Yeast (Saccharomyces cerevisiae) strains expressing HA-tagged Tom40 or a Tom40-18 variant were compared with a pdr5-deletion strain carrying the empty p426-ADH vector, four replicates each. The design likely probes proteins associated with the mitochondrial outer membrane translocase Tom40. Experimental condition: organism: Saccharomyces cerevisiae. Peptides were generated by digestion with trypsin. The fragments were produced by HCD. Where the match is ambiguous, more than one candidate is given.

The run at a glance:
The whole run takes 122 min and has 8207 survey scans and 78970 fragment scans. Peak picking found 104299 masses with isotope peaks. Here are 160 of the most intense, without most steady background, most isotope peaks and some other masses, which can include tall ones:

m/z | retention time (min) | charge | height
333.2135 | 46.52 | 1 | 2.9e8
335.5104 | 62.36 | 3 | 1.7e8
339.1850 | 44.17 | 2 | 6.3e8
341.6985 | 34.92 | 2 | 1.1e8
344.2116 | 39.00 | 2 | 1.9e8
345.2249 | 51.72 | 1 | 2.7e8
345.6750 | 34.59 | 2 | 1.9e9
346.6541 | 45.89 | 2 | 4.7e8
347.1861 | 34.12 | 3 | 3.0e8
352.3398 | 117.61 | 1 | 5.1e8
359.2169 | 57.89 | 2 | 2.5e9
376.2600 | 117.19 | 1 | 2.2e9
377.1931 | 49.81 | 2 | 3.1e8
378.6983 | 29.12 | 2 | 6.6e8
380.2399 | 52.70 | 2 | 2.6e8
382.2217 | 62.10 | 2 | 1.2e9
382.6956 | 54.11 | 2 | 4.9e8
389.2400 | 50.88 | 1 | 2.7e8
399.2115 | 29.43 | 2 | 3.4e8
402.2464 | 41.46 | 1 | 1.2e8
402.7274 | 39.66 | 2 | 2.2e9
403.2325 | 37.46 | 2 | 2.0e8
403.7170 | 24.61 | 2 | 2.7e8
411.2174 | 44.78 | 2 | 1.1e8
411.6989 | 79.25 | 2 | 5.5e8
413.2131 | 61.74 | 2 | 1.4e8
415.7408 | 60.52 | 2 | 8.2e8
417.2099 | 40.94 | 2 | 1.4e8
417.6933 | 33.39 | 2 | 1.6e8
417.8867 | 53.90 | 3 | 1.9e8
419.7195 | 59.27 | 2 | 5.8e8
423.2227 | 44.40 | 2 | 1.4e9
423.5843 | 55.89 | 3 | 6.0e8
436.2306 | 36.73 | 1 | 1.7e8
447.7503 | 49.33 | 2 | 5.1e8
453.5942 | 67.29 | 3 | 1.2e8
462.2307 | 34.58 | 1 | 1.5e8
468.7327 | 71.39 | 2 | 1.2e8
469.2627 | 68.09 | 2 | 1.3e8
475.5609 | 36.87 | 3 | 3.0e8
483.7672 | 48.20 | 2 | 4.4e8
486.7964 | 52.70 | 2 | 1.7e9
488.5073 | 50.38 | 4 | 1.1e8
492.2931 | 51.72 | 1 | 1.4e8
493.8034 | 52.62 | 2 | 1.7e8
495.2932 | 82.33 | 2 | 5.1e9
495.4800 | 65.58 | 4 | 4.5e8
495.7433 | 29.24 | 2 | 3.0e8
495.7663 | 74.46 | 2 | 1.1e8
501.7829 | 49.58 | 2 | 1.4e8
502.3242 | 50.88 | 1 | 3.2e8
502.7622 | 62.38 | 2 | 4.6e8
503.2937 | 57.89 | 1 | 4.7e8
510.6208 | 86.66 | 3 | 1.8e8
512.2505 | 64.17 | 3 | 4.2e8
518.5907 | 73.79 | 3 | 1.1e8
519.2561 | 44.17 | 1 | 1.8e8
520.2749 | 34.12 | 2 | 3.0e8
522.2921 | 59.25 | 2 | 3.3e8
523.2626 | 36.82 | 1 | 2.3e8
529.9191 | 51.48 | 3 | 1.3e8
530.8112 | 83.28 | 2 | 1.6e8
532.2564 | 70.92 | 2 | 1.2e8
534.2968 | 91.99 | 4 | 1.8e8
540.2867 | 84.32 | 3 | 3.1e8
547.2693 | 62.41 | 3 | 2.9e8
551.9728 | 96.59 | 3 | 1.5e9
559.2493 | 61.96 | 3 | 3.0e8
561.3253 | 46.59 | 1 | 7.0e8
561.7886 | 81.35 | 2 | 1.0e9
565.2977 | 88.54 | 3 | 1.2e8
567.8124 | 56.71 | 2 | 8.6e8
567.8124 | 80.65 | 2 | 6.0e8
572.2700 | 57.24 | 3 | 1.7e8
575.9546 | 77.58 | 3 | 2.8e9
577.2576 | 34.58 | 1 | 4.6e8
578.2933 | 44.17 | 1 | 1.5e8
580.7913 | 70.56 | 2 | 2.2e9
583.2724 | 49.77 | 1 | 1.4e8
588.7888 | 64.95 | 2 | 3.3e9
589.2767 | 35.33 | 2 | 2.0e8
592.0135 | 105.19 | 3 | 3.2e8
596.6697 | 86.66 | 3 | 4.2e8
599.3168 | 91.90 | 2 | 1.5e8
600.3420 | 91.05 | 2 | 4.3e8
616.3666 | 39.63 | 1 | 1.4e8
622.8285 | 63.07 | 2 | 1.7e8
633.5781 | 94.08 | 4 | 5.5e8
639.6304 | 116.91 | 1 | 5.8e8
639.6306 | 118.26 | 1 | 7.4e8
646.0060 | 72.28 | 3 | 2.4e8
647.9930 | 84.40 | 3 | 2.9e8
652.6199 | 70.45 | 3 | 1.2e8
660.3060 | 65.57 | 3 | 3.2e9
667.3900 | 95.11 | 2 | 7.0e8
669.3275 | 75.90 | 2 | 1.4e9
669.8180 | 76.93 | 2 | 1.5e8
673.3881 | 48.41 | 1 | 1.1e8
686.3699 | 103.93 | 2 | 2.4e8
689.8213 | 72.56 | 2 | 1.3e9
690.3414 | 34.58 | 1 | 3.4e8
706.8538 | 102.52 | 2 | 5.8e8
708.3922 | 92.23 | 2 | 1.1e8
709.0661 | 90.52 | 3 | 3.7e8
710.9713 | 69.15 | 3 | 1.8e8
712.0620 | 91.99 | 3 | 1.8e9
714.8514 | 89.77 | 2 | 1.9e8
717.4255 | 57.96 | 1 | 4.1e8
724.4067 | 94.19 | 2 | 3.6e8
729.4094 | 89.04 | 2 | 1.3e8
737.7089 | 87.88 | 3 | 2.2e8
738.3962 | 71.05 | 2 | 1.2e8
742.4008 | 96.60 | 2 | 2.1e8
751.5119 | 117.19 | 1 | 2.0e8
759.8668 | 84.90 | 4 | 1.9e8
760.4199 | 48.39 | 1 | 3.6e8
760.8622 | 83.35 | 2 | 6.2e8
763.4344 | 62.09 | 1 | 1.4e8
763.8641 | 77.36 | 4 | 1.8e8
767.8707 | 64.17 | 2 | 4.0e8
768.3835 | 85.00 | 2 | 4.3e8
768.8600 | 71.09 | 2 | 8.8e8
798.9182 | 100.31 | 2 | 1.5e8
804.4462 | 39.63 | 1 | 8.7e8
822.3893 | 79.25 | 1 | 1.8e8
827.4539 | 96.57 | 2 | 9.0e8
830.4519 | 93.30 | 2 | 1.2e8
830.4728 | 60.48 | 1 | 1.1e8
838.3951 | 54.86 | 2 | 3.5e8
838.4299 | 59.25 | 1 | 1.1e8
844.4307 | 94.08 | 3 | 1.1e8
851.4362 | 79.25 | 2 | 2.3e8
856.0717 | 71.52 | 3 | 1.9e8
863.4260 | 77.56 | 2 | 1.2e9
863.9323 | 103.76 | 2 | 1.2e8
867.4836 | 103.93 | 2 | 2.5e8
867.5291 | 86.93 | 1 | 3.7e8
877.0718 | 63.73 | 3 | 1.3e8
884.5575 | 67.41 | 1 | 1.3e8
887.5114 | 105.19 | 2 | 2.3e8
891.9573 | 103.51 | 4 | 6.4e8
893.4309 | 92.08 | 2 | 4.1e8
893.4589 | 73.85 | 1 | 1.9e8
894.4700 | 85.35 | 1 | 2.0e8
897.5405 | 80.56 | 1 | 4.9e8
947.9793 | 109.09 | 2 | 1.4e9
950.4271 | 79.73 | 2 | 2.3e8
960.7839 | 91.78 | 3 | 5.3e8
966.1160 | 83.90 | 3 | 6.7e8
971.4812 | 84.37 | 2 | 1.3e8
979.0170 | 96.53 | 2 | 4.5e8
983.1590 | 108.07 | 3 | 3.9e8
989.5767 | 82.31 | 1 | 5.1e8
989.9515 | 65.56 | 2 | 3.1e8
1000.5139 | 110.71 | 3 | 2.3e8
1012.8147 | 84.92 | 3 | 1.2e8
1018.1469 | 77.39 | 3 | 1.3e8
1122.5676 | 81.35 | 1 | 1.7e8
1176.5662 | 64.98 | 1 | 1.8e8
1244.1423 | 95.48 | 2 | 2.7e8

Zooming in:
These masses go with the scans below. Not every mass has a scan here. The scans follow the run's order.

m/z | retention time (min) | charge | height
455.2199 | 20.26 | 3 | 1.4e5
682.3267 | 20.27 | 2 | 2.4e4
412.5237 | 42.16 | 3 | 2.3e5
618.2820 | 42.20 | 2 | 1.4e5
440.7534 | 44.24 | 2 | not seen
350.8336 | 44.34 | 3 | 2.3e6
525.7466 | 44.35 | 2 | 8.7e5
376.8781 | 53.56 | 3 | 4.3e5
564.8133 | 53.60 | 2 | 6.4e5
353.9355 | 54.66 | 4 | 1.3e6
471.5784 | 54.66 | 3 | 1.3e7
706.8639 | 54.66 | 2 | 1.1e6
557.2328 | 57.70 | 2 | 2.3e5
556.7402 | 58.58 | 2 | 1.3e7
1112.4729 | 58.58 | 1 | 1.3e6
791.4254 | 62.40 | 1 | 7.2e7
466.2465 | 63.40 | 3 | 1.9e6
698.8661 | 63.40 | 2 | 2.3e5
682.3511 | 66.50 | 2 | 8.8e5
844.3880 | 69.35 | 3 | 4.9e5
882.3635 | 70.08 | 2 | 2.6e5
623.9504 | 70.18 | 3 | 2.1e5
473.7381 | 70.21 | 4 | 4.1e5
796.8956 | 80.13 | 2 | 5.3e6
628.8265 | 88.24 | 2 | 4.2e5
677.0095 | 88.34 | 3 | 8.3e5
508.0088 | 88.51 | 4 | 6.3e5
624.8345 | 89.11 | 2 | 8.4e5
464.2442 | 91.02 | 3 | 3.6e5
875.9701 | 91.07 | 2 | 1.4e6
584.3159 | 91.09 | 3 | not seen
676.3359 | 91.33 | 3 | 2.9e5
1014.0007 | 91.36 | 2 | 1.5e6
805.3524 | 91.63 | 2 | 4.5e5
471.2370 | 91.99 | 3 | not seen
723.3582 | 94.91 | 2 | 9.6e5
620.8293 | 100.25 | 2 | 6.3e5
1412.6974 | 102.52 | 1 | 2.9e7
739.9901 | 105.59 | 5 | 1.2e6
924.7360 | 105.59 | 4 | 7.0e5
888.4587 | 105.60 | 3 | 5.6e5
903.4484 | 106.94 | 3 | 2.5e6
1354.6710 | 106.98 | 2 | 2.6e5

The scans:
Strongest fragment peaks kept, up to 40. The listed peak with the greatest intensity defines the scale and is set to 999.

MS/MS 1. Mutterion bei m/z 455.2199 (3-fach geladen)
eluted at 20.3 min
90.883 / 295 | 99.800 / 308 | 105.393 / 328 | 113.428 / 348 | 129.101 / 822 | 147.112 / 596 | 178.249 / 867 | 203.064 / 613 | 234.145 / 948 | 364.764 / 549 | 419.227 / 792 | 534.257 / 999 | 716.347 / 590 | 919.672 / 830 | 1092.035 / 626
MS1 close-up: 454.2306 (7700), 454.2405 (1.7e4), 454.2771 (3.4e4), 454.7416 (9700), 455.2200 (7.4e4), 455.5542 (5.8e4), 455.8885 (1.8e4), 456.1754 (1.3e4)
Peptide call: KKQESDNDANSK
ID confidence: confident
Identified fragments:
b2++: 129.101
y1: 147.112
SD internal: 203.064
y2: 234.145
y4: 419.227
y5: 534.257
b6: 716.347

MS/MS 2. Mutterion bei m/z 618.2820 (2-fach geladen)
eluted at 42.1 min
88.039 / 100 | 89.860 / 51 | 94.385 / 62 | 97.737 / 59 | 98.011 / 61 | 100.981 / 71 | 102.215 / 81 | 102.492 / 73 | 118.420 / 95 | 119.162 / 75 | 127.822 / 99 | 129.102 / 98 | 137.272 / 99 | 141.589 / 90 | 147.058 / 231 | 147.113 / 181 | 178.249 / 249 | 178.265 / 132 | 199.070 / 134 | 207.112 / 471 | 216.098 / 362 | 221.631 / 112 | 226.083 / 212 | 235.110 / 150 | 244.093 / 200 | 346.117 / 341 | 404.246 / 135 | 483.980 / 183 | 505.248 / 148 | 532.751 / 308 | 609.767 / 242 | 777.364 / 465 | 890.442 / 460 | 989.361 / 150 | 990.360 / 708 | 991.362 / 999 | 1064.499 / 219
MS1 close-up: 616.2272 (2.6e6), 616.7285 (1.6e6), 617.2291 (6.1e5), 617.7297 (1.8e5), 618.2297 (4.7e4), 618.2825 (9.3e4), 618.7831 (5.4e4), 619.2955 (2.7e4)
Peptide call: GNC[+71.0371]LEEDKEK
ID confidence: probable
Identified fragments:
imm. D: 88.039
y1-H2O: 129.102
y1: 147.113
b3: 346.117
y3: 404.246
y8++: 532.751
precursor-NH3++: 609.767
y6: 777.364
y7: 890.442
y8: 1064.499

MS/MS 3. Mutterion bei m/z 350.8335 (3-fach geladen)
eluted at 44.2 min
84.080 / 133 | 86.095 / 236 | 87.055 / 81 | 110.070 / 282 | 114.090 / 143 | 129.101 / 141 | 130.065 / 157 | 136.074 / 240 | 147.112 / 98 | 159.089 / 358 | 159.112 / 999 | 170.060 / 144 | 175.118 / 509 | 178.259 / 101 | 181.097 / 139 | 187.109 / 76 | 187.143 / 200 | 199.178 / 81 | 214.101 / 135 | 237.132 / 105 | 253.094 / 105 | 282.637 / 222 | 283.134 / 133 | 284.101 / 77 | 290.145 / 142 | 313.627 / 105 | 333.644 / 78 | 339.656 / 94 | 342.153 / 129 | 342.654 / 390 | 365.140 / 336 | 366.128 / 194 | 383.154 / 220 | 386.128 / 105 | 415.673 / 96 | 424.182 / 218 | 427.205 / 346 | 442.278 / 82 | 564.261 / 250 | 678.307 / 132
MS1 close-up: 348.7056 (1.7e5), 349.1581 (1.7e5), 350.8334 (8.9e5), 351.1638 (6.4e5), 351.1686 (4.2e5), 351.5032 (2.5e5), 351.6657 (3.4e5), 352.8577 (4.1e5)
Peptide call: SVWNHHDR
ID confidence: confident
Identified fragments:
imm. N: 87.055
imm. H: 110.070
imm. W: 159.089
a2: 159.112
y1: 175.118
b2: 187.109
HD internal: 253.094
y4++: 282.637
y2: 290.145
y5++: 339.656
y6-NH3++: 424.182
y3: 427.205
y4: 564.261
y5: 678.307

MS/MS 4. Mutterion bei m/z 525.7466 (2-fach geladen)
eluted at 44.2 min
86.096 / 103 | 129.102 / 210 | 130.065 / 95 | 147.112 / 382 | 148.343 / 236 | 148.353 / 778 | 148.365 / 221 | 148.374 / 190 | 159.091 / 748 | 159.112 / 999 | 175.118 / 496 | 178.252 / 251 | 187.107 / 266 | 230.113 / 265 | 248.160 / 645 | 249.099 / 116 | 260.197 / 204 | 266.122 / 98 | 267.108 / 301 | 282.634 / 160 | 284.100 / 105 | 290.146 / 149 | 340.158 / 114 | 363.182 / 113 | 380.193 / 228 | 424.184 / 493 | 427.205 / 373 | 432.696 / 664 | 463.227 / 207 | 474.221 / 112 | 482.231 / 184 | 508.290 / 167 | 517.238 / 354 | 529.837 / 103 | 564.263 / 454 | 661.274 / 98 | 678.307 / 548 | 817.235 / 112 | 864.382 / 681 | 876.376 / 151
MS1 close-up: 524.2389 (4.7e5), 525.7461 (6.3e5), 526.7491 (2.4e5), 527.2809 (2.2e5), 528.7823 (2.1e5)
Same neutral mass as scan 3, in a different charge state and at about the same time. Recurring here: scan 3's b2, y1, y2, y3, y4, y4++ and y5.
Peptide call: SVWNHHDR
ID confidence: confident
Identified fragments:
imm. W: 159.091
a2: 159.112
y1: 175.118
b2: 187.107
y4++: 282.634
y2: 290.146
y6-NH3++: 424.184
y3: 427.205
y6++: 432.696
y7++: 482.231
precursor-NH3++: 517.238
y4: 564.263
y5-NH3: 661.274
y5: 678.307
y6: 864.382
b7: 876.376

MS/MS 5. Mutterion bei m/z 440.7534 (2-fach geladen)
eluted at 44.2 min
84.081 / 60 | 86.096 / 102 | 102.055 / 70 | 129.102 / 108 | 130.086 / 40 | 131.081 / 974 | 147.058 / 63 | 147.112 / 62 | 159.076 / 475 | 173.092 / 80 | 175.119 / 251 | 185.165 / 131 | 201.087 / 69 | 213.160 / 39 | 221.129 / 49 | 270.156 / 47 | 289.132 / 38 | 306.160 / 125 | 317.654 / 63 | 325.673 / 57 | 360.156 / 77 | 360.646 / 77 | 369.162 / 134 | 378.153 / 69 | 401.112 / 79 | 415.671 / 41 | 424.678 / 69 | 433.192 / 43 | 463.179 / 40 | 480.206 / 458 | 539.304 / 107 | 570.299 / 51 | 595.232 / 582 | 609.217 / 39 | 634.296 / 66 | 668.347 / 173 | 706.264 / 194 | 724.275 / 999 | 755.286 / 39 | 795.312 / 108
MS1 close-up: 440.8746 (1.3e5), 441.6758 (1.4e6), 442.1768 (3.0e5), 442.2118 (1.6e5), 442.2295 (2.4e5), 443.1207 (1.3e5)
Peptide call: VIEHNLR
ID confidence: likely
Identified fragments:
imm. L/I: 86.096
imm. E: 102.055
y1: 175.119
a2: 185.165
b2: 213.160
y4++: 270.156
y5-H2O++: 325.673
y4: 539.304
y5: 668.347

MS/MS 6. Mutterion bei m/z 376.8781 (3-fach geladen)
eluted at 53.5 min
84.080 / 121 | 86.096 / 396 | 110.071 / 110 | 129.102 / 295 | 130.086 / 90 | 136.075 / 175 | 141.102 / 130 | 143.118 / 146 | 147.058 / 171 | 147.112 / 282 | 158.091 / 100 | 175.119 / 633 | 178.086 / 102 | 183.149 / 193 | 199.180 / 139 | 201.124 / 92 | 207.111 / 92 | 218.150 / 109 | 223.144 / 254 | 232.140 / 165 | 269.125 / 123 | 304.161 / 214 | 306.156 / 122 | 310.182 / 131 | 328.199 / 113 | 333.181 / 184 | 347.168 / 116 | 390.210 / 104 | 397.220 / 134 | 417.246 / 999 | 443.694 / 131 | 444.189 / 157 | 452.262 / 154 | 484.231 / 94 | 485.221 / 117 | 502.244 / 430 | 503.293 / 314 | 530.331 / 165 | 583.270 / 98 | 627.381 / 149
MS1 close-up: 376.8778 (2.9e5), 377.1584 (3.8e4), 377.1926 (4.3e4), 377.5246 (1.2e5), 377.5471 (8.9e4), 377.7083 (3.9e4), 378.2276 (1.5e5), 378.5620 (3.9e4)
Peptide call: KAQC[+71.0371]PIIER
ID confidence: probable
Identified fragments:
imm. K-NH3: 84.080
imm. L/I: 86.096
y1-NH3: 158.091
y1: 175.119
y2: 304.161
b3: 328.199
y3: 417.246
b4-H2O: 484.231
b4-NH3: 485.221
b4: 502.244
y4: 530.331
y5: 627.381

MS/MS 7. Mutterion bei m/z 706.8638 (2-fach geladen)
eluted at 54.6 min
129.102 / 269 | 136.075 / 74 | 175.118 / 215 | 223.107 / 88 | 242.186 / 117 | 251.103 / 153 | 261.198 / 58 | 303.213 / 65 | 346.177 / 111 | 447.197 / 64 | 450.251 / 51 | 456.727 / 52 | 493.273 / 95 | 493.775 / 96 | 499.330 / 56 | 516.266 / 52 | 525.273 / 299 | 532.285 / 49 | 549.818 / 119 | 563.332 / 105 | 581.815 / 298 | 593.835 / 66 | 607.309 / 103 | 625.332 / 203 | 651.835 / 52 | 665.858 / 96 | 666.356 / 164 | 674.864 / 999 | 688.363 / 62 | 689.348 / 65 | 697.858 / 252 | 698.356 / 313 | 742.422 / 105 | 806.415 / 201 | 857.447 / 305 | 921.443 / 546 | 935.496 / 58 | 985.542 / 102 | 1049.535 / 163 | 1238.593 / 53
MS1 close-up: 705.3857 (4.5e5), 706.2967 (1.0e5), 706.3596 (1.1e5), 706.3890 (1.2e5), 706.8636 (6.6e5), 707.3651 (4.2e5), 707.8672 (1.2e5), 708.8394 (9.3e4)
Peptide call: YSLKDNEIM(ox)KR
ID confidence: confident
Identified fragments:
imm. Y: 136.075
y1: 175.118
a2: 223.107
LK internal: 242.186
b2: 251.103
y2: 303.213
b3-H2O: 346.177
y3: 450.251
y8-CH4SO++: 493.273
y8-CH4SO++ 13C: 493.775
y4-CH4SO: 499.330
y8-H2O++: 516.266
y8++: 525.273
y9-CH4SO++: 549.818
y4: 563.332
y9++: 581.815
b5: 607.309
y10++: 625.332
precursor-CH4SO++: 674.864
precursor-H2O++: 697.858
precursor-NH3++: 698.356
y6-CH4SO: 742.422
y6: 806.415
y7-CH4SO: 857.447
y7: 921.443
y8-CH4SO: 985.542
y8: 1049.535
b10: 1238.593

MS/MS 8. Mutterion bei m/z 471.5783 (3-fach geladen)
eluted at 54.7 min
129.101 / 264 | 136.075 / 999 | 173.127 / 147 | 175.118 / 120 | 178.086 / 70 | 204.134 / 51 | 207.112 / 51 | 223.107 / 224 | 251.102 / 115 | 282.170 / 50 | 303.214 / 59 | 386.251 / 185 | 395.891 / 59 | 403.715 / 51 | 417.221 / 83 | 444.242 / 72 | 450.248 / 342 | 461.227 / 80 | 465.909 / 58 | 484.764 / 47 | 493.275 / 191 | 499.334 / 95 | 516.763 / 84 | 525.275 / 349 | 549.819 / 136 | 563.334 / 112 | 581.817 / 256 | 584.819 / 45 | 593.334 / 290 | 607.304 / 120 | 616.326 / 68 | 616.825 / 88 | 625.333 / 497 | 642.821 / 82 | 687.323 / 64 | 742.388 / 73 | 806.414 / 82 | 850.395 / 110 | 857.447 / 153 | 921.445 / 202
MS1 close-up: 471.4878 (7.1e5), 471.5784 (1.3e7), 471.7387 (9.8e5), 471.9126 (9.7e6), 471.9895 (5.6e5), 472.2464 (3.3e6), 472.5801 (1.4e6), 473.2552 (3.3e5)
The same neutral mass as scan 7, in a different charge state and at about the same time. The peaks in common include that scan's y2, y3, y4, y6, y7, y8++, y9++ and y10++.
Peptide call: YSLKDNEIM(ox)KR
ID confidence: confident
Identified fragments:
imm. Y: 136.075
y1: 175.118
a2: 223.107
b2: 251.102
y4++: 282.170
y2: 303.214
y3-CH4SO: 386.251
y6++: 403.715
y10+++: 417.221
SLKD internal: 444.242
y3: 450.248
y7++: 461.227
precursor-NH3+++: 465.909
y8-CH4SO++: 493.275
y4-CH4SO: 499.334
y8-NH3++: 516.763
y8++: 525.275
y9-CH4SO++: 549.819
y4: 563.334
y9++: 581.817
y10-CH4SO++: 593.334
b5: 607.304
y10-H2O++: 616.326
y10-NH3++: 616.825
y10++: 625.333
y6: 806.414
b7: 850.395
y7-CH4SO: 857.447
y7: 921.445

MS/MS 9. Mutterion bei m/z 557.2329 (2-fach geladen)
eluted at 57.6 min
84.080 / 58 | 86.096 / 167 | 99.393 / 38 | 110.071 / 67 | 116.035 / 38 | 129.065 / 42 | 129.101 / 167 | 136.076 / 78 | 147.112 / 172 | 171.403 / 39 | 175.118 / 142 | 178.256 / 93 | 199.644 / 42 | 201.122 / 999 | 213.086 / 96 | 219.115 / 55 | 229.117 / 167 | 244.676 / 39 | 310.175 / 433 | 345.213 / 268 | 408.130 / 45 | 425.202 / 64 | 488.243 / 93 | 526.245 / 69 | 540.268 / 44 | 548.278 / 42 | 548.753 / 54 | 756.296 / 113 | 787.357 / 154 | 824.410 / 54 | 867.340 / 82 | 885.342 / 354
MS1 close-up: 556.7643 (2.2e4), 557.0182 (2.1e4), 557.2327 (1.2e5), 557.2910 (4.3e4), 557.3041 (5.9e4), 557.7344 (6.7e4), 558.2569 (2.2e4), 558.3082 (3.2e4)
Peptide call: DIEDDTN(deam)YK
ID confidence: confident
Identified fragments:
imm. K-NH3: 84.080
imm. L/I: 86.096
y1-H2O: 129.101
imm. Y: 136.076
y1: 147.112
a2: 201.122
b2: 229.117
y2: 310.175
y3: 425.202
y4: 526.245
y6: 756.296
y7-H2O: 867.340
y7: 885.342

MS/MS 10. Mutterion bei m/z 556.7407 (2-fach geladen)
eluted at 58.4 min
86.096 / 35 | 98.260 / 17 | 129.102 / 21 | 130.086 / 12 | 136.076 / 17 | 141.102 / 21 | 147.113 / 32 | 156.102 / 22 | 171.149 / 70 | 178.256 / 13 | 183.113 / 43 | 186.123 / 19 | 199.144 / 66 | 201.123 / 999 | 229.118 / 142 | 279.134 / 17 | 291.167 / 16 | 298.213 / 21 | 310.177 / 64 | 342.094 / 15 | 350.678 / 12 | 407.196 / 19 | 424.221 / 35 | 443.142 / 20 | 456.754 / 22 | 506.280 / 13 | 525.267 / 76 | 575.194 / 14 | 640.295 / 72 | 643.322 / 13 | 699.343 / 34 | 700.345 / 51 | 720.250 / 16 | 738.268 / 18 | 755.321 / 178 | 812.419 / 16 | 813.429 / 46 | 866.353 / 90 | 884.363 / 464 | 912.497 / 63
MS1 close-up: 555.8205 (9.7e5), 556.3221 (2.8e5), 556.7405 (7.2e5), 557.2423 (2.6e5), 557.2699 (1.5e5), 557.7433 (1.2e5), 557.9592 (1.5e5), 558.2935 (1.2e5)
Relative to scan 9, this peptide measures about 0.98 Da lighter. Recurring here: that scan's b2, y1 and y2. Shifted by that mass: scan 9's y3 to 424.221, y4 to 525.267, y6 to 755.321, y7 to 884.363.
Peptide call: DIEDDTNYK
ID confidence: confident
Identified fragments:
imm. L/I: 86.096
y1-H2O: 129.102
y1-NH3: 130.086
imm. Y: 136.076
y1: 147.113
a2: 201.123
b2: 229.118
y2: 310.177
y3-NH3: 407.196
y3: 424.221
y4: 525.267
y5: 640.295
y6: 755.321
y7-H2O: 866.353
y7: 884.363

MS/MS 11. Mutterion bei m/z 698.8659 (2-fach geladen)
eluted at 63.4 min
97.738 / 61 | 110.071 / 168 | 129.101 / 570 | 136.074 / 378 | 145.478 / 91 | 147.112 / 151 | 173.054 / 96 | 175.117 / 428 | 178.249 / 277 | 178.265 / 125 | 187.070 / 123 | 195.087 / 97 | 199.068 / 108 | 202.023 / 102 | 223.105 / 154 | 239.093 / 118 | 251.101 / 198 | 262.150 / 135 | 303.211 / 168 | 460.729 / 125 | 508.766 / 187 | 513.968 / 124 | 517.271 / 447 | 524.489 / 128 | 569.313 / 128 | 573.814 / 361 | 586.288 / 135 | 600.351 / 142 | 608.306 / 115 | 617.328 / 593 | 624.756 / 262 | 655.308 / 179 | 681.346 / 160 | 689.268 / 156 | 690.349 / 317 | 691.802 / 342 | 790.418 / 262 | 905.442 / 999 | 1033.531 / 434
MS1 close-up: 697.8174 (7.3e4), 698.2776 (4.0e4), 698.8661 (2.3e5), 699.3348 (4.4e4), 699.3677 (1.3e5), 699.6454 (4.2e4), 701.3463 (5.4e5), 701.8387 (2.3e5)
Against scan 7, the neutral mass is about 16.00 Da lighter. Shared peaks include scan 7's b2, y1 and y2. Shifted by that mass, divided by the ion's charge: scan 7's y6 to 790.418, y7 to 905.442, y8 to 1033.531, y8++ to 517.271, y9++ to 573.814.
Peptide call: YSLKDNEIMKR
ID confidence: confident
Identified fragments:
imm. Y: 136.074
y1: 175.117
a2: 223.105
b2: 251.101
y2: 303.211
y8++: 517.271
y9++: 573.814
y10++: 617.328
precursor-NH3++: 690.349
y6: 790.418
y7: 905.442
y8: 1033.531

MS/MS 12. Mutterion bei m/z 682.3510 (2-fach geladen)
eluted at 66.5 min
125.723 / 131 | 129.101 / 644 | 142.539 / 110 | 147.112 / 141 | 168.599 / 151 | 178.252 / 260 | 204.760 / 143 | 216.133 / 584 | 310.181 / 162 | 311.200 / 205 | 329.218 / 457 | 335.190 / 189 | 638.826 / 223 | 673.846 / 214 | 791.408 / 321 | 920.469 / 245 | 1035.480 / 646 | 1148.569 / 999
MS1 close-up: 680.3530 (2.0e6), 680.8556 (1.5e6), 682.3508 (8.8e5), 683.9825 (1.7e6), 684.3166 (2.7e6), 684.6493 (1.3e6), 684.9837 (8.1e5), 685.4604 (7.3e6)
Peptide call: SKLDELEVDSTK
ID confidence: confident
Identified fragments:
y1-H2O: 129.101
y1: 147.112
b2: 216.133
b3: 329.218
y3: 335.190
y11++: 638.826
precursor-NH3++: 673.846
y7: 791.408
y8: 920.469
y9: 1035.480
y10: 1148.569

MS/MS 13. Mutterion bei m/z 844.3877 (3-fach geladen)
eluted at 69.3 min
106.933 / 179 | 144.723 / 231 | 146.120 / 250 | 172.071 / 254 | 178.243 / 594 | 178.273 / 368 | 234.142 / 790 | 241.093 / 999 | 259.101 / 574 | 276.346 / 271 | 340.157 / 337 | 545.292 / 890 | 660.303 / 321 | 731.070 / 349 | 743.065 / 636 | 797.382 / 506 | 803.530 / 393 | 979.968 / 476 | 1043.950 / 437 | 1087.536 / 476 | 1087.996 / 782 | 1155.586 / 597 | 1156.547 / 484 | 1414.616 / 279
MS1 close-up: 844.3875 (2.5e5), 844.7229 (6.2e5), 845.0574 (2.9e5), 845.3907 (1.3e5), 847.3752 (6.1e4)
Peptide call: NGSVSEANSDTNSIASTVHDPVDSK
ID confidence: probable
Identified fragments:
b2: 172.071
y2: 234.142
b3-H2O: 241.093
b3: 259.101
b4-H2O: 340.157
y5: 545.292
y7: 797.382
y11: 1155.586

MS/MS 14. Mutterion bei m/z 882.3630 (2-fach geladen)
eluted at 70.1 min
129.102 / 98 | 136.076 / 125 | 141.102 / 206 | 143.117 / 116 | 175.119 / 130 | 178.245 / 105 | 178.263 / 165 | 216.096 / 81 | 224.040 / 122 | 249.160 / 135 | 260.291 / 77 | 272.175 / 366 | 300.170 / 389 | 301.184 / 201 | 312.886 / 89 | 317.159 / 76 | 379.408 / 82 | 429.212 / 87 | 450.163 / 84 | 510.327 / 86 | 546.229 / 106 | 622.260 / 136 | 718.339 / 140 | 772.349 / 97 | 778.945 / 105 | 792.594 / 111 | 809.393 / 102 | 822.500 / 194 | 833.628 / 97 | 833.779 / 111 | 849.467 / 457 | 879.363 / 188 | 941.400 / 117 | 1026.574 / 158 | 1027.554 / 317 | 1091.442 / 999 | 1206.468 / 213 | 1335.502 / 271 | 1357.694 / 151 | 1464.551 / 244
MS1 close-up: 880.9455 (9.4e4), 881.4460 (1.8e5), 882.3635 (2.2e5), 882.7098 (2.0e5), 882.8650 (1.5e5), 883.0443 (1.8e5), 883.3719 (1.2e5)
Peptide call: LWEEDPDQEEC[+71.0371]SGR
ID confidence: probable
Identified fragments:
y1: 175.119
a2: 272.175
b2: 300.170
b3: 429.212
y9++: 546.229
y5: 622.260
y7: 879.363
y9: 1091.442
y10: 1206.468
y11: 1335.502
y12: 1464.551

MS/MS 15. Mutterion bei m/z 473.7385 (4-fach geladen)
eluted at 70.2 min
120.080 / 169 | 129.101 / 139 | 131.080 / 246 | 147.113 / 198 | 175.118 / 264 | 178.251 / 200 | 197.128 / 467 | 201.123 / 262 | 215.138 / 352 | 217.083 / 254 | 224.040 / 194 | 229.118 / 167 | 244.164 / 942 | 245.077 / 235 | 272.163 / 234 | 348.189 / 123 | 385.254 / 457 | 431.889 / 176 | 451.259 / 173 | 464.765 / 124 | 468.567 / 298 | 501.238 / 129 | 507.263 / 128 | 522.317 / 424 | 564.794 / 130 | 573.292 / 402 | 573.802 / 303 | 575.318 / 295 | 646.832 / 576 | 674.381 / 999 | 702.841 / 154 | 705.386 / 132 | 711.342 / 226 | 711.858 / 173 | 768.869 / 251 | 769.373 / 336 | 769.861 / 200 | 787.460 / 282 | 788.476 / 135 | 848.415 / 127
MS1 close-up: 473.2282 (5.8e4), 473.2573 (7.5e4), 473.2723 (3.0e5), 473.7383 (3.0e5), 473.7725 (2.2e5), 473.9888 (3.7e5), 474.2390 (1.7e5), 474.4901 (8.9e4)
Peptide call: EILDEFDENHKHPIR
ID confidence: confident
Identified fragments:
imm. F: 120.080
y1: 175.118
a2: 215.138
y3: 385.254
y7++: 451.259
y8-NH3++: 507.263
y4: 522.317
y9++: 573.292
y10++: 646.832
y11-NH3++: 702.841
y11++: 711.342
y12++: 768.869
y12++ 13C: 769.373
y6: 787.460

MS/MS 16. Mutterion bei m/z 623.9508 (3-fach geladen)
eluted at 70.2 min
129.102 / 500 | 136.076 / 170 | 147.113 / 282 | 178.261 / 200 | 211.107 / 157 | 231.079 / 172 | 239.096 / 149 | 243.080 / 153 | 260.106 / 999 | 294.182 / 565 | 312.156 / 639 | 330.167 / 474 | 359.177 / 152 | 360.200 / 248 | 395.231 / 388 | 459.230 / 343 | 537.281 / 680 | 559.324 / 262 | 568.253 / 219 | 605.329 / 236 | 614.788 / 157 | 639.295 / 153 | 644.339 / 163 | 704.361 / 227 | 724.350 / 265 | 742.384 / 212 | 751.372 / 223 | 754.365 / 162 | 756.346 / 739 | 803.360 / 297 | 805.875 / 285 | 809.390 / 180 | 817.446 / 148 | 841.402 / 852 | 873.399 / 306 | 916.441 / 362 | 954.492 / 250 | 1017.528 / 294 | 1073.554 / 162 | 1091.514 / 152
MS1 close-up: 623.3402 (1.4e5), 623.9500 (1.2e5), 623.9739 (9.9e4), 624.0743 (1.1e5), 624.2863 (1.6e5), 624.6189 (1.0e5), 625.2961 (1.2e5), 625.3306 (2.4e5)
Peptide call: MQVPGEHFAPM(ox)GPN(deam)GQR
ID confidence: likely
Identified fragments:
b2-NH3: 243.080
b2: 260.106
b3: 359.177
y3: 360.200
PGEHF internal: 568.253
y11++: 614.788
PGEHFA internal: 639.295
y14-CH4SO++: 724.350
y14++: 756.346
y15++: 805.875
y8: 873.399
y10: 1091.514

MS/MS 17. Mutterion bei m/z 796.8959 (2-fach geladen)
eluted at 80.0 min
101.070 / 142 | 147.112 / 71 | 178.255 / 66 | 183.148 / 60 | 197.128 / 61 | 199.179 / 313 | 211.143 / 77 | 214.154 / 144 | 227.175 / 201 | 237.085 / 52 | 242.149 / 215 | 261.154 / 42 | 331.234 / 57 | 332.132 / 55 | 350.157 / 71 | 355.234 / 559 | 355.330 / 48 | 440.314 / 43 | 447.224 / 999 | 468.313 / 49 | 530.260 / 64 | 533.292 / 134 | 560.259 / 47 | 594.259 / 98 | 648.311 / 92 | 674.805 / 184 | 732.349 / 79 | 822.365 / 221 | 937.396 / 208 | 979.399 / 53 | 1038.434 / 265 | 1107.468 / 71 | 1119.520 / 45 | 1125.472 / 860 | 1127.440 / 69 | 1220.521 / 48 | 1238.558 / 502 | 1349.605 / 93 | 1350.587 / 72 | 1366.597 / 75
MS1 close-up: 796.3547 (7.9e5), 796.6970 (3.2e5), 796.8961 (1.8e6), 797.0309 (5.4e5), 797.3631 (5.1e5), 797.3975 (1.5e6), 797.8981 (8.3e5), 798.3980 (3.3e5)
Peptide call: LLQISTDC[+71.0371]DSDALK
ID confidence: probable
Identified fragments:
imm. Q: 101.070
y1: 147.112
a2: 199.179
LQ-CO internal: 214.154
b2: 227.175
LQ internal: 242.149
y3: 331.234
b3: 355.234
b4: 468.313
y5: 533.292
y6: 648.311
y12-H2O++: 674.805
y7: 822.365
y8: 937.396
y9: 1038.434
y10-H2O: 1107.468
y10: 1125.472
y11: 1238.558
y12-NH3: 1349.605
y12: 1366.597

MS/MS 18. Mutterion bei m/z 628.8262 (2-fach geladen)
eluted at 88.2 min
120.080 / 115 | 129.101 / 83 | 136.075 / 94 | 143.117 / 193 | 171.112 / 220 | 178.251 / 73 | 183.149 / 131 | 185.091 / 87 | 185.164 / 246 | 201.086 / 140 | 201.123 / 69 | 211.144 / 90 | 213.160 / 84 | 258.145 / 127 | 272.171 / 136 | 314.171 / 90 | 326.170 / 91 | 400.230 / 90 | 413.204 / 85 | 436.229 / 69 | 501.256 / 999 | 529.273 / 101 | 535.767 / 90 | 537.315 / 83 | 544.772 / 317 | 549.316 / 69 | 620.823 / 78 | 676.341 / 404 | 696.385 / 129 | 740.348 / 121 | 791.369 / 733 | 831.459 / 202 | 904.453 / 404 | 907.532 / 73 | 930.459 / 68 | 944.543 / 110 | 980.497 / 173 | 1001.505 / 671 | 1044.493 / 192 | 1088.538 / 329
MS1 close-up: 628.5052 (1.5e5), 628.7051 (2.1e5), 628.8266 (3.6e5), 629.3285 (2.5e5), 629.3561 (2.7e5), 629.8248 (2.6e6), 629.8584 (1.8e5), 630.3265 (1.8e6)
Peptide call: VINSM(ox)FIFNR
ID confidence: probable
Identified fragments:
imm. F: 120.080
a2: 185.164
b2: 213.160
y3: 436.229
y4: 549.316
y5: 696.385
y7: 930.459
y8-CH4SO: 980.497
y8: 1044.493

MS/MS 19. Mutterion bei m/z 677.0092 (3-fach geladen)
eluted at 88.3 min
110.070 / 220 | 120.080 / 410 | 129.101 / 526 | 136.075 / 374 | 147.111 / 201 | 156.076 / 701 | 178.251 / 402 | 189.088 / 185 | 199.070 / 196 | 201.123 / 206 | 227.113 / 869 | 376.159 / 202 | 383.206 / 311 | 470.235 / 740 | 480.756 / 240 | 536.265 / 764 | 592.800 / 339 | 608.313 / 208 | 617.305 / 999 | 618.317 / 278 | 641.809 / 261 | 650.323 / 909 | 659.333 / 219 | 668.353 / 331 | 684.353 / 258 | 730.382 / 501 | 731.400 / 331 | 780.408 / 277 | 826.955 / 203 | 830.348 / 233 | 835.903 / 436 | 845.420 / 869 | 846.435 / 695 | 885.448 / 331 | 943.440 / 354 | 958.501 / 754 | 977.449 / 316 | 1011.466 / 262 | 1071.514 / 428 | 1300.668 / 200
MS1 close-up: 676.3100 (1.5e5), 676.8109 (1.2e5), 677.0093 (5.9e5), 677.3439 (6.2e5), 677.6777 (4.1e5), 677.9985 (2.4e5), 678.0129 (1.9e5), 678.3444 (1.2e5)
Peptide call: LKDNHATYQLDLFSGVAH
ID confidence: confident
Identified fragments:
imm. H: 110.070
imm. F: 120.080
imm. Y: 136.075
y1: 156.076
y2: 227.113
y4: 383.206
y5: 470.235
b9++: 536.265
b10++: 592.800
b5: 608.313
y6: 617.305
b11-NH3++: 641.809
b11++: 650.323
y7: 730.382
b7: 780.408
y8: 845.420
y9: 958.501
b9: 1071.514

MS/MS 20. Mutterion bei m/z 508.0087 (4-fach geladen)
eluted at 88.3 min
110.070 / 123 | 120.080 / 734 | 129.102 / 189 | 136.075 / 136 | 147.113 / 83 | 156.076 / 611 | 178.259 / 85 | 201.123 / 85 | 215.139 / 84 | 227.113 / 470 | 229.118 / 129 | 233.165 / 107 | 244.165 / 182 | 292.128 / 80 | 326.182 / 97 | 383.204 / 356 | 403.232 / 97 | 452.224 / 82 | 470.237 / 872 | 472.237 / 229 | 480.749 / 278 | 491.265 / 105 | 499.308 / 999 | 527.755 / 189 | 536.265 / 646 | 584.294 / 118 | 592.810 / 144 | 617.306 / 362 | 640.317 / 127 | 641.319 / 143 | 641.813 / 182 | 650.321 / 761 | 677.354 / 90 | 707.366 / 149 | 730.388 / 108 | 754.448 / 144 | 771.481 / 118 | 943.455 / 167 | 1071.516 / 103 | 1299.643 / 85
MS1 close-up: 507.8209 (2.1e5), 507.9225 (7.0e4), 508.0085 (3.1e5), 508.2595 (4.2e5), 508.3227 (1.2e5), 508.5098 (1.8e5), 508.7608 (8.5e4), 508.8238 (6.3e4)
Same neutral mass as scan 19, at another charge and at about the same time. Recurring here: that scan's b10++, b11++, y1, y2, y4, y5, y6 and y7.
Peptide call: LKDNHATYQLDLFSGVAH
ID confidence: confident
Identified fragments:
imm. H: 110.070
imm. F: 120.080
imm. Y: 136.075
y1: 156.076
LD-CO internal: 201.123
y2: 227.113
LD internal: 229.118
YQ internal: 292.128
y3: 326.182
y4: 383.204
y5-H2O: 452.224
y5: 470.237
b8++: 472.237
b9-NH3++: 527.755
b9++: 536.265
b10-NH3++: 584.294
b10++: 592.810
y6: 617.306
b11-H2O++: 641.319
b11-NH3++: 641.813
b11++: 650.321
y7: 730.388
b8: 943.455
b9: 1071.516
b11: 1299.643

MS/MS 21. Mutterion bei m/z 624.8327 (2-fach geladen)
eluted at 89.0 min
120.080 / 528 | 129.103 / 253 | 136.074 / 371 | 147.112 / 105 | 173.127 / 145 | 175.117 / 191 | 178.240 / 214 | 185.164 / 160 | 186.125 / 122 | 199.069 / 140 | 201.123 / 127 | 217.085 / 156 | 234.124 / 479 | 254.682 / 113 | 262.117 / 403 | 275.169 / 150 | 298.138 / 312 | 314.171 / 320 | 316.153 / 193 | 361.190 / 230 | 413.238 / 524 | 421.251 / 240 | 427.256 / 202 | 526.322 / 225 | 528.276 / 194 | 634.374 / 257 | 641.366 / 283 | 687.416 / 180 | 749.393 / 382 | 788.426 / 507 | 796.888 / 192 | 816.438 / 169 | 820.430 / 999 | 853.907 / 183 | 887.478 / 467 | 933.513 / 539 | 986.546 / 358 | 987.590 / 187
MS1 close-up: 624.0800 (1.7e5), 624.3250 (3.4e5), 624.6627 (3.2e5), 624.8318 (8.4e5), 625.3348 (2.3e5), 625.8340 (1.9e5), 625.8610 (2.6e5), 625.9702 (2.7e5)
Peptide call: ESVLADNVVFR
ID confidence: confident
Identified fragments:
imm. F: 120.080
y1: 175.117
b2-H2O: 199.069
b2: 217.085
b3-H2O: 298.138
b3: 316.153
y3: 421.251
y5: 634.374
y6: 749.393
y7: 820.430
y8: 933.513

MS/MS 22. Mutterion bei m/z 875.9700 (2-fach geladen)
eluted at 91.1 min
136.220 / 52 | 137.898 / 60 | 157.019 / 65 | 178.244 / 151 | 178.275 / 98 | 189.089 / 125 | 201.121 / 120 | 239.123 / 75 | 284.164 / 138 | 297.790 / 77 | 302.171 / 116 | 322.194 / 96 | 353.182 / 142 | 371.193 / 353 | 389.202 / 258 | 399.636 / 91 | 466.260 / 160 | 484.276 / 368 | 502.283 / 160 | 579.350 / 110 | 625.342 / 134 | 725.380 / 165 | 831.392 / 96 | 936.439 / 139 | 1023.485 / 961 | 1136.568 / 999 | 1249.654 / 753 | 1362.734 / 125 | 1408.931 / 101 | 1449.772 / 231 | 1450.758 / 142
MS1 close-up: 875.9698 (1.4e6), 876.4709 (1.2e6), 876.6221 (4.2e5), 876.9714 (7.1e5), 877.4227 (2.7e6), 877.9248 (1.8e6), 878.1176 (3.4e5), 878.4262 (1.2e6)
Peptide call: STISIIISNNEEKFR
ID confidence: confident
Identified fragments:
b2: 189.089
b3-H2O: 284.164
b3: 302.171
b4-H2O: 371.193
b4: 389.202
b5-H2O: 484.276
b5: 502.283
y12++: 725.380
y7: 936.439
y8: 1023.485
y9: 1136.568
y10: 1249.654
y11: 1362.734
y12: 1449.772

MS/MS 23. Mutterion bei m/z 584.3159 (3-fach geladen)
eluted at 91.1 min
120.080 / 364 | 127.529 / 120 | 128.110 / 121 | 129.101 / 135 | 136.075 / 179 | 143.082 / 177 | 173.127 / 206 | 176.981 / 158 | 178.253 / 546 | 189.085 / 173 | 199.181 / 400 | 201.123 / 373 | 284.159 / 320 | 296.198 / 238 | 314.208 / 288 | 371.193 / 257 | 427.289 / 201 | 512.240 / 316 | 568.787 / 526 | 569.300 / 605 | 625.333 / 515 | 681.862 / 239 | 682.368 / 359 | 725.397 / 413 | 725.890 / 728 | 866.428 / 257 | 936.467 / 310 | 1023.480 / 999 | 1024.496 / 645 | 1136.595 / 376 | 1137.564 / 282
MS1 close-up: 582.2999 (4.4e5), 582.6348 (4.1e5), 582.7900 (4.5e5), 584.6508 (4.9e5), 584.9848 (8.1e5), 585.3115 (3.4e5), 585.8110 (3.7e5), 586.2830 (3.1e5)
The same neutral mass as scan 22, in a different charge state and at about the same time. Shared peaks include that scan's b2, y8 and y12++.
Peptide call: STISIIISNNEEKFR
ID confidence: confident
Identified fragments:
imm. F: 120.080
IS-CO internal: 173.127
b2: 189.085
IS internal: 201.123
b3-H2O: 284.159
ISI-H2O internal: 296.198
ISI internal: 314.208
b4-H2O: 371.193
ISII internal: 427.289
y8++: 512.240
y9++: 568.787
y10++: 625.333
y11++: 681.862
y11++ 13C: 682.368
y12++: 725.397
y7: 936.467
y8: 1023.480

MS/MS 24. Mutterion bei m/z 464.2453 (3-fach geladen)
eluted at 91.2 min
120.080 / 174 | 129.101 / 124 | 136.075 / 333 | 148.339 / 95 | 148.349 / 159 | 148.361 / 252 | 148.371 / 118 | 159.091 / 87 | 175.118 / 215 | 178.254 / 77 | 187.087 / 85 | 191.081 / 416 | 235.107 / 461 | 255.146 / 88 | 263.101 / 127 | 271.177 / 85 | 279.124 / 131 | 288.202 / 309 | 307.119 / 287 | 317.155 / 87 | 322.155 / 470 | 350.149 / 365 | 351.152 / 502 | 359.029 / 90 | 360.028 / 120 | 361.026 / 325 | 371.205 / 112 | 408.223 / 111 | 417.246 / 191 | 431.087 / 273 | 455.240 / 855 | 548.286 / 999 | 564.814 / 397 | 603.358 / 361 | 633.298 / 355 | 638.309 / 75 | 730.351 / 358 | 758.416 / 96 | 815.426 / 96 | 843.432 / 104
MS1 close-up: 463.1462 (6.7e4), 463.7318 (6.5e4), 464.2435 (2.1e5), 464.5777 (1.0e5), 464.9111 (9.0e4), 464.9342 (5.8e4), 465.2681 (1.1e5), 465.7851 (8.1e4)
Peptide call: DFVRDPIMELR
ID confidence: confident
Identified fragments:
imm. F: 120.080
y1: 175.118
a2: 235.107
b2: 263.101
y2-NH3: 271.177
y2: 288.202
b5++: 317.155
y6-NH3++: 371.205
y3: 417.246
y4: 548.286
y9++: 564.814
b5: 633.298
b6: 730.351
y6: 758.416
b7: 843.432

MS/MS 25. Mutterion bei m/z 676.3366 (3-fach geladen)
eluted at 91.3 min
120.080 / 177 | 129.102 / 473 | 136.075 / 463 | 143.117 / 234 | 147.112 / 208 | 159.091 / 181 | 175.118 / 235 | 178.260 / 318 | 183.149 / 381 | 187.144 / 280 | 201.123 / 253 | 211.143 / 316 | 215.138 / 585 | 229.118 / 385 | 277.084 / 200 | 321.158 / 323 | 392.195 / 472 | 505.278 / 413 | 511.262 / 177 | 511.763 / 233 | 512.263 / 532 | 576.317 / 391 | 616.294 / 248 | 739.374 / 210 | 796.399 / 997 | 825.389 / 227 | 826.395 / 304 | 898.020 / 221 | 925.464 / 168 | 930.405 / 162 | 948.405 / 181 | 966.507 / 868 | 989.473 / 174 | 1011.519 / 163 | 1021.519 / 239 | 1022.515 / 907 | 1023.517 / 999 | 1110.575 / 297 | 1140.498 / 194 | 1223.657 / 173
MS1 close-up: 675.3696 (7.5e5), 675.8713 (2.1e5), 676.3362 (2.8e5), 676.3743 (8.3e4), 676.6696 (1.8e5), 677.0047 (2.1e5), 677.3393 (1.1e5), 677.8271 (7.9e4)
Peptide call: LDAGTNATM[+15.9949]GIGLGYALAC[+71.0371]K
ID confidence: probable
Identified fragments:
y1-H2O: 129.102
imm. Y: 136.075
y1: 147.112
a2: 201.123
b2: 229.118
y2: 321.158
y3: 392.195
y4: 505.278
y5: 576.317
y6: 739.374
y7: 796.399
b10: 948.405
y9: 966.507

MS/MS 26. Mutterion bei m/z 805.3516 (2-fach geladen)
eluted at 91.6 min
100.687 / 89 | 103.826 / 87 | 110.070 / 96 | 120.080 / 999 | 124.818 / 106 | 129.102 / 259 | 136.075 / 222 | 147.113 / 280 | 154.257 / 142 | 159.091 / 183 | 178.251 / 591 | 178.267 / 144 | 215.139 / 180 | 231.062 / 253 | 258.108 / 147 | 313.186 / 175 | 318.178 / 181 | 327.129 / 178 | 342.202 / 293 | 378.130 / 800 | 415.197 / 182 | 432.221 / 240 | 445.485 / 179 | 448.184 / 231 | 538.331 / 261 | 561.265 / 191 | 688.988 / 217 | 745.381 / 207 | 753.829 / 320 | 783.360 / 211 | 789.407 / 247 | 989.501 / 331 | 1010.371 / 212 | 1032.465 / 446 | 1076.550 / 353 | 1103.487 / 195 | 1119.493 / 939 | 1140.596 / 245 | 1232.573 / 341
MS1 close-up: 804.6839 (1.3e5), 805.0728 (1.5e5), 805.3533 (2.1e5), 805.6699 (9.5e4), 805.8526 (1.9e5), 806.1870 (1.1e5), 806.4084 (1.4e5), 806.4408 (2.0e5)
Peptide call: DDFLSDLDQENNGK
ID confidence: confident
Identified fragments:
imm. F: 120.080
y1-H2O: 129.102
y1: 147.113
b2: 231.062
QE internal: 258.108
y3: 318.178
b3: 378.130
y4-NH3: 415.197
y4: 432.221
y5: 561.265
y9: 1032.465
y10: 1119.493
y11: 1232.573

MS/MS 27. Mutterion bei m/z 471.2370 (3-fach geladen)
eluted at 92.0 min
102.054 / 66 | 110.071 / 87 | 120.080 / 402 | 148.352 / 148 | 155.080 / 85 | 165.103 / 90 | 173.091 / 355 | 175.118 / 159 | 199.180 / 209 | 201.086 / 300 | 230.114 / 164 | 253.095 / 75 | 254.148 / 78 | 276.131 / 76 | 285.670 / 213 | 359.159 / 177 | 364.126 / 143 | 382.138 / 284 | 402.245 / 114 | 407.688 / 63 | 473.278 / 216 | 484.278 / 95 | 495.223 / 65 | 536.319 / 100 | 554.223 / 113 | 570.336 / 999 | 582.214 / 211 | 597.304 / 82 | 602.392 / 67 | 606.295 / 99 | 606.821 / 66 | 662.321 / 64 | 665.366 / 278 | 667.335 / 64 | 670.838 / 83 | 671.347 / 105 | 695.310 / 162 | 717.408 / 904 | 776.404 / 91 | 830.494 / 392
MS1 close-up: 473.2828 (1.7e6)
Peptide call: AEEDHIFPANLR
ID confidence: confident
Identified fragments:
imm. E: 102.054
imm. H: 110.071
imm. F: 120.080
a2: 173.091
y1: 175.118
b2: 201.086
DH internal: 253.095
y5++: 285.670
EDH-H2O internal: 364.126
EDH internal: 382.138
y3: 402.245
y4: 473.278
y8++: 484.278
EDHI internal: 495.223
a5: 554.223
y5: 570.336
b5: 582.214
y10-H2O++: 597.304
y11-NH3++: 662.321
y11++: 670.838
b6: 695.310
y6: 717.408
y7: 830.494

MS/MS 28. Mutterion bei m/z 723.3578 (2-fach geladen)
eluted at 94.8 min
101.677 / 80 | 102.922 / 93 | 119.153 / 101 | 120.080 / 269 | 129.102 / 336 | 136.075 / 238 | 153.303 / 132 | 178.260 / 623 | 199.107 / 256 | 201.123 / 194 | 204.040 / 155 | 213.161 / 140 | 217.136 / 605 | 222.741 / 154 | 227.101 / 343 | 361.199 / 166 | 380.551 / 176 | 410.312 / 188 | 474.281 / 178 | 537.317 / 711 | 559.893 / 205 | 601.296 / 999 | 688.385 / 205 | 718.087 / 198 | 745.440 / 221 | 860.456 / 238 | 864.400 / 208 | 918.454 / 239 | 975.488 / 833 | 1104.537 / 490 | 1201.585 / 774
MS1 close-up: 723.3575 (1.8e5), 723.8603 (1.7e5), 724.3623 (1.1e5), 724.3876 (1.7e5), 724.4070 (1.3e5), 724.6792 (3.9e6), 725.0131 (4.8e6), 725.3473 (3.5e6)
Peptide call: MLPEDDSAIIWR
ID confidence: confident
Identified fragments:
PE-CO internal: 199.107
a2: 217.136
PE internal: 227.101
y2: 361.199
y3: 474.281
y10++: 601.296
y6: 745.440
y7: 860.456
y8: 975.488
y9: 1104.537
y10: 1201.585

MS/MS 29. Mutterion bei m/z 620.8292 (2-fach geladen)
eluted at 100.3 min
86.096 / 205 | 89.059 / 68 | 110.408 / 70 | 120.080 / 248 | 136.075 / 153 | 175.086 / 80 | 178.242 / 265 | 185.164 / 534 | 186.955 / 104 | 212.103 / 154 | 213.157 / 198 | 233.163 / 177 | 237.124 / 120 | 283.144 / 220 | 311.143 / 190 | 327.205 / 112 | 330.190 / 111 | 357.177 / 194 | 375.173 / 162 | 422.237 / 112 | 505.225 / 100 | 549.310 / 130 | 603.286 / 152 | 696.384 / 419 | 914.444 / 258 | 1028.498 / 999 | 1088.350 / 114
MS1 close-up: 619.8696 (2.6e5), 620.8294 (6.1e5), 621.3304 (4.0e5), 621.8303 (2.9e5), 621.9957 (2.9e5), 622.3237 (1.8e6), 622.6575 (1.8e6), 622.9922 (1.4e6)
Compared with scan 18, this peptide measures about 15.99 Da lighter. Shared peaks include that scan's b2, y4 and y5. Shifted by that mass: that scan's y7 to 914.444, y8 to 1028.498.
Peptide call: VINSMFIFNR
ID confidence: probable
Identified fragments:
imm. L/I: 86.096
imm. F: 120.080
a2: 185.164
b2: 213.157
b3: 327.205
y4: 549.310
y5: 696.384
y7: 914.444
y8: 1028.498

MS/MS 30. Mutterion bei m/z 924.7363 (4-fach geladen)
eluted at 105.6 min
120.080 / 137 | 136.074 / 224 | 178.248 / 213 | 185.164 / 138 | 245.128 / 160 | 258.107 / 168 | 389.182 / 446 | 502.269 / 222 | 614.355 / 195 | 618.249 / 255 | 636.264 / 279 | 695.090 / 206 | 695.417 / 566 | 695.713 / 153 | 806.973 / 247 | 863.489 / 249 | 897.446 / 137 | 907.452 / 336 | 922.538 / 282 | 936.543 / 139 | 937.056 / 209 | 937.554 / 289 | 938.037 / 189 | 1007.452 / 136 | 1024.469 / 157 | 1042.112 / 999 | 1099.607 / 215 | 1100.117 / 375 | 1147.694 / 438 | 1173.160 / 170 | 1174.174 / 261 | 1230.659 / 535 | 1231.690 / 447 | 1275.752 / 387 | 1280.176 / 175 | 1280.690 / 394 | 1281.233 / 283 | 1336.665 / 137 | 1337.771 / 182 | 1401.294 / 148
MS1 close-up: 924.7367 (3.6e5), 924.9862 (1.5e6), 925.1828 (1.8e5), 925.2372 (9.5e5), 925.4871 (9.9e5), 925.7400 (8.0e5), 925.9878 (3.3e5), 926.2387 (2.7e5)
Peptide call: QEYTNPYQLVDFDPLFISHLGAPKPLHVSLTR
ID confidence: probable
Identified fragments:
imm. F: 120.080
imm. Y: 136.074
b2: 258.107
PYQ internal: 389.182
PYQL internal: 502.269
b5-H2O: 618.249
b5: 636.264
y19+++: 695.090
y15++: 806.973
y8: 922.538
y17++: 937.056
y17++ 13C: 937.554
y19++: 1042.112
y20++: 1099.607
y20++ 13C: 1100.117
y10: 1147.694
y21++: 1173.160
y22++: 1230.659
y12: 1275.752

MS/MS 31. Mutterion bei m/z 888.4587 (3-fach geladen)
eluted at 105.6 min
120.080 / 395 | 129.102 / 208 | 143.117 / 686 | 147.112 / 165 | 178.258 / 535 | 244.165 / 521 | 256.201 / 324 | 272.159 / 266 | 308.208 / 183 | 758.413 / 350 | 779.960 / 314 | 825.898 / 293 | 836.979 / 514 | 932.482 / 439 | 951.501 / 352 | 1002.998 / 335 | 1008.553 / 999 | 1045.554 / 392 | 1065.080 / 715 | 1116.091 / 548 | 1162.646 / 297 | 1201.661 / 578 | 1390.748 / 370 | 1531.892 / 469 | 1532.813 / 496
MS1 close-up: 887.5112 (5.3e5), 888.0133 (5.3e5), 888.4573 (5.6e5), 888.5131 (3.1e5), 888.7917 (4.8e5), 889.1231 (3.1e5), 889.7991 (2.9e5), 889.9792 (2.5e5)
Peptide call: unknown

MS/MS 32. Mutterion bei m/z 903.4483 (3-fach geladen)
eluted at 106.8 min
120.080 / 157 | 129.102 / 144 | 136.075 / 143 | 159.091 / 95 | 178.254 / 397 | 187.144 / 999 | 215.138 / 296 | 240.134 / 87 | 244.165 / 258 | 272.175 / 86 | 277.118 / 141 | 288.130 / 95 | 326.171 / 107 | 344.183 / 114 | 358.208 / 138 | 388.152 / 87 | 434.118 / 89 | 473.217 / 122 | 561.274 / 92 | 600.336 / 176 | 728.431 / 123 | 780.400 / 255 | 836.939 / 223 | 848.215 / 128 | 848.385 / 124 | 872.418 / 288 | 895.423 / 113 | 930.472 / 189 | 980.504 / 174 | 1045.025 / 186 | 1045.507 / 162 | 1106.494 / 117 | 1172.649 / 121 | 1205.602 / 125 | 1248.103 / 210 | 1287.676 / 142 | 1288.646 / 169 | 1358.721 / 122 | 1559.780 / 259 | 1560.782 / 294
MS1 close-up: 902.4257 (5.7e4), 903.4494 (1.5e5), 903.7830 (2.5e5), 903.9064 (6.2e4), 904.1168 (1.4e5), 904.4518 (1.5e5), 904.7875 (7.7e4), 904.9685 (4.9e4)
Peptide call: TIEEFETWLSNADTETLKLENPK
ID confidence: confident
Identified fragments:
imm. F: 120.080
y1-H2O: 129.102
imm. W: 159.091
a2: 187.144
b2: 215.138
y2: 244.165
EF internal: 277.118
b3-H2O: 326.171
b3: 344.183
y3: 358.208
b4: 473.217
y5: 600.336
y6: 728.431
y14++: 780.400
y15++: 836.939
y17++: 980.504
y18++: 1045.025
y10: 1172.649
y11: 1287.676
y12: 1358.721
y14: 1559.780
y14 13C: 1560.782

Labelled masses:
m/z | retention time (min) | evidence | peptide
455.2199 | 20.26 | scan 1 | KKQESDNDANSK
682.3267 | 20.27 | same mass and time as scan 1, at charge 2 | KKQESDNDANSK
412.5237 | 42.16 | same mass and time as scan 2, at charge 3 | GNC[+71.0371]LEEDKEK
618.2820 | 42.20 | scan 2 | GNC[+71.0371]LEEDKEK
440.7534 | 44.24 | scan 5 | VIEHNLR (uncertain)
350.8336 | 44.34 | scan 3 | SVWNHHDR
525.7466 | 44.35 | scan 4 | SVWNHHDR
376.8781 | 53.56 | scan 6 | KAQC[+71.0371]PIIER
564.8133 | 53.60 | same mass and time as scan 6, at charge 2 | KAQC[+71.0371]PIIER
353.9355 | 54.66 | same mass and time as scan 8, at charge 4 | YSLKDNEIM(ox)KR
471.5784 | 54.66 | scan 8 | YSLKDNEIM(ox)KR
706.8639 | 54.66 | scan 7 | YSLKDNEIM(ox)KR
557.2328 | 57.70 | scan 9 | DIEDDTN(deam)YK
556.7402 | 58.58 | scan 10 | DIEDDTNYK
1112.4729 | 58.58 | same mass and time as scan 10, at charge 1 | DIEDDTNYK
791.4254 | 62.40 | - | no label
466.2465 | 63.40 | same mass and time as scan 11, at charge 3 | YSLKDNEIMKR
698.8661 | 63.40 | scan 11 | YSLKDNEIMKR
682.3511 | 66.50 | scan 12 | SKLDELEVDSTK
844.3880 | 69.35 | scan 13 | NGSVSEANSDTNSIASTVHDPVDSK
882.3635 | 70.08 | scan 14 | LWEEDPDQEEC[+71.0371]SGR
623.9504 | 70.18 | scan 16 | MQVPGEHFAPM(ox)GPN(deam)GQR (uncertain)
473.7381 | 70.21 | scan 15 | EILDEFDENHKHPIR
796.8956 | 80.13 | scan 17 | LLQISTDC[+71.0371]DSDALK
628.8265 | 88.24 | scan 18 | VINSM(ox)FIFNR
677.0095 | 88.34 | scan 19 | LKDNHATYQLDLFSGVAH
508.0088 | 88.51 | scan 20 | LKDNHATYQLDLFSGVAH
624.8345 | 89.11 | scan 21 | ESVLADNVVFR
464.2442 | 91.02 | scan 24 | DFVRDPIMELR
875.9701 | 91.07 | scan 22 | STISIIISNNEEKFR
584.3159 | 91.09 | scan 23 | STISIIISNNEEKFR
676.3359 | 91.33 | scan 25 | LDAGTNATM[+15.9949]GIGLGYALAC[+71.0371]K
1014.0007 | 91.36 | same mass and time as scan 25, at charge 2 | LDAGTNATM[+15.9949]GIGLGYALAC[+71.0371]K
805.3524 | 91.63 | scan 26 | DDFLSDLDQENNGK
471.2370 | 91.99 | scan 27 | AEEDHIFPANLR
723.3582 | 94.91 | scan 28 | MLPEDDSAIIWR
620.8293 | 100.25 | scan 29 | VINSMFIFNR
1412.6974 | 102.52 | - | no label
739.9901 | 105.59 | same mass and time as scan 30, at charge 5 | QEYTNPYQLVDFDPLFISHLGAPKPLHVSLTR
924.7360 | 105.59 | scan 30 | QEYTNPYQLVDFDPLFISHLGAPKPLHVSLTR
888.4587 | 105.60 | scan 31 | no label
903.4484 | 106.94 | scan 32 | TIEEFETWLSNADTETLKLENPK
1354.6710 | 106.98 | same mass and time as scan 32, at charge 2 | TIEEFETWLSNADTETLKLENPK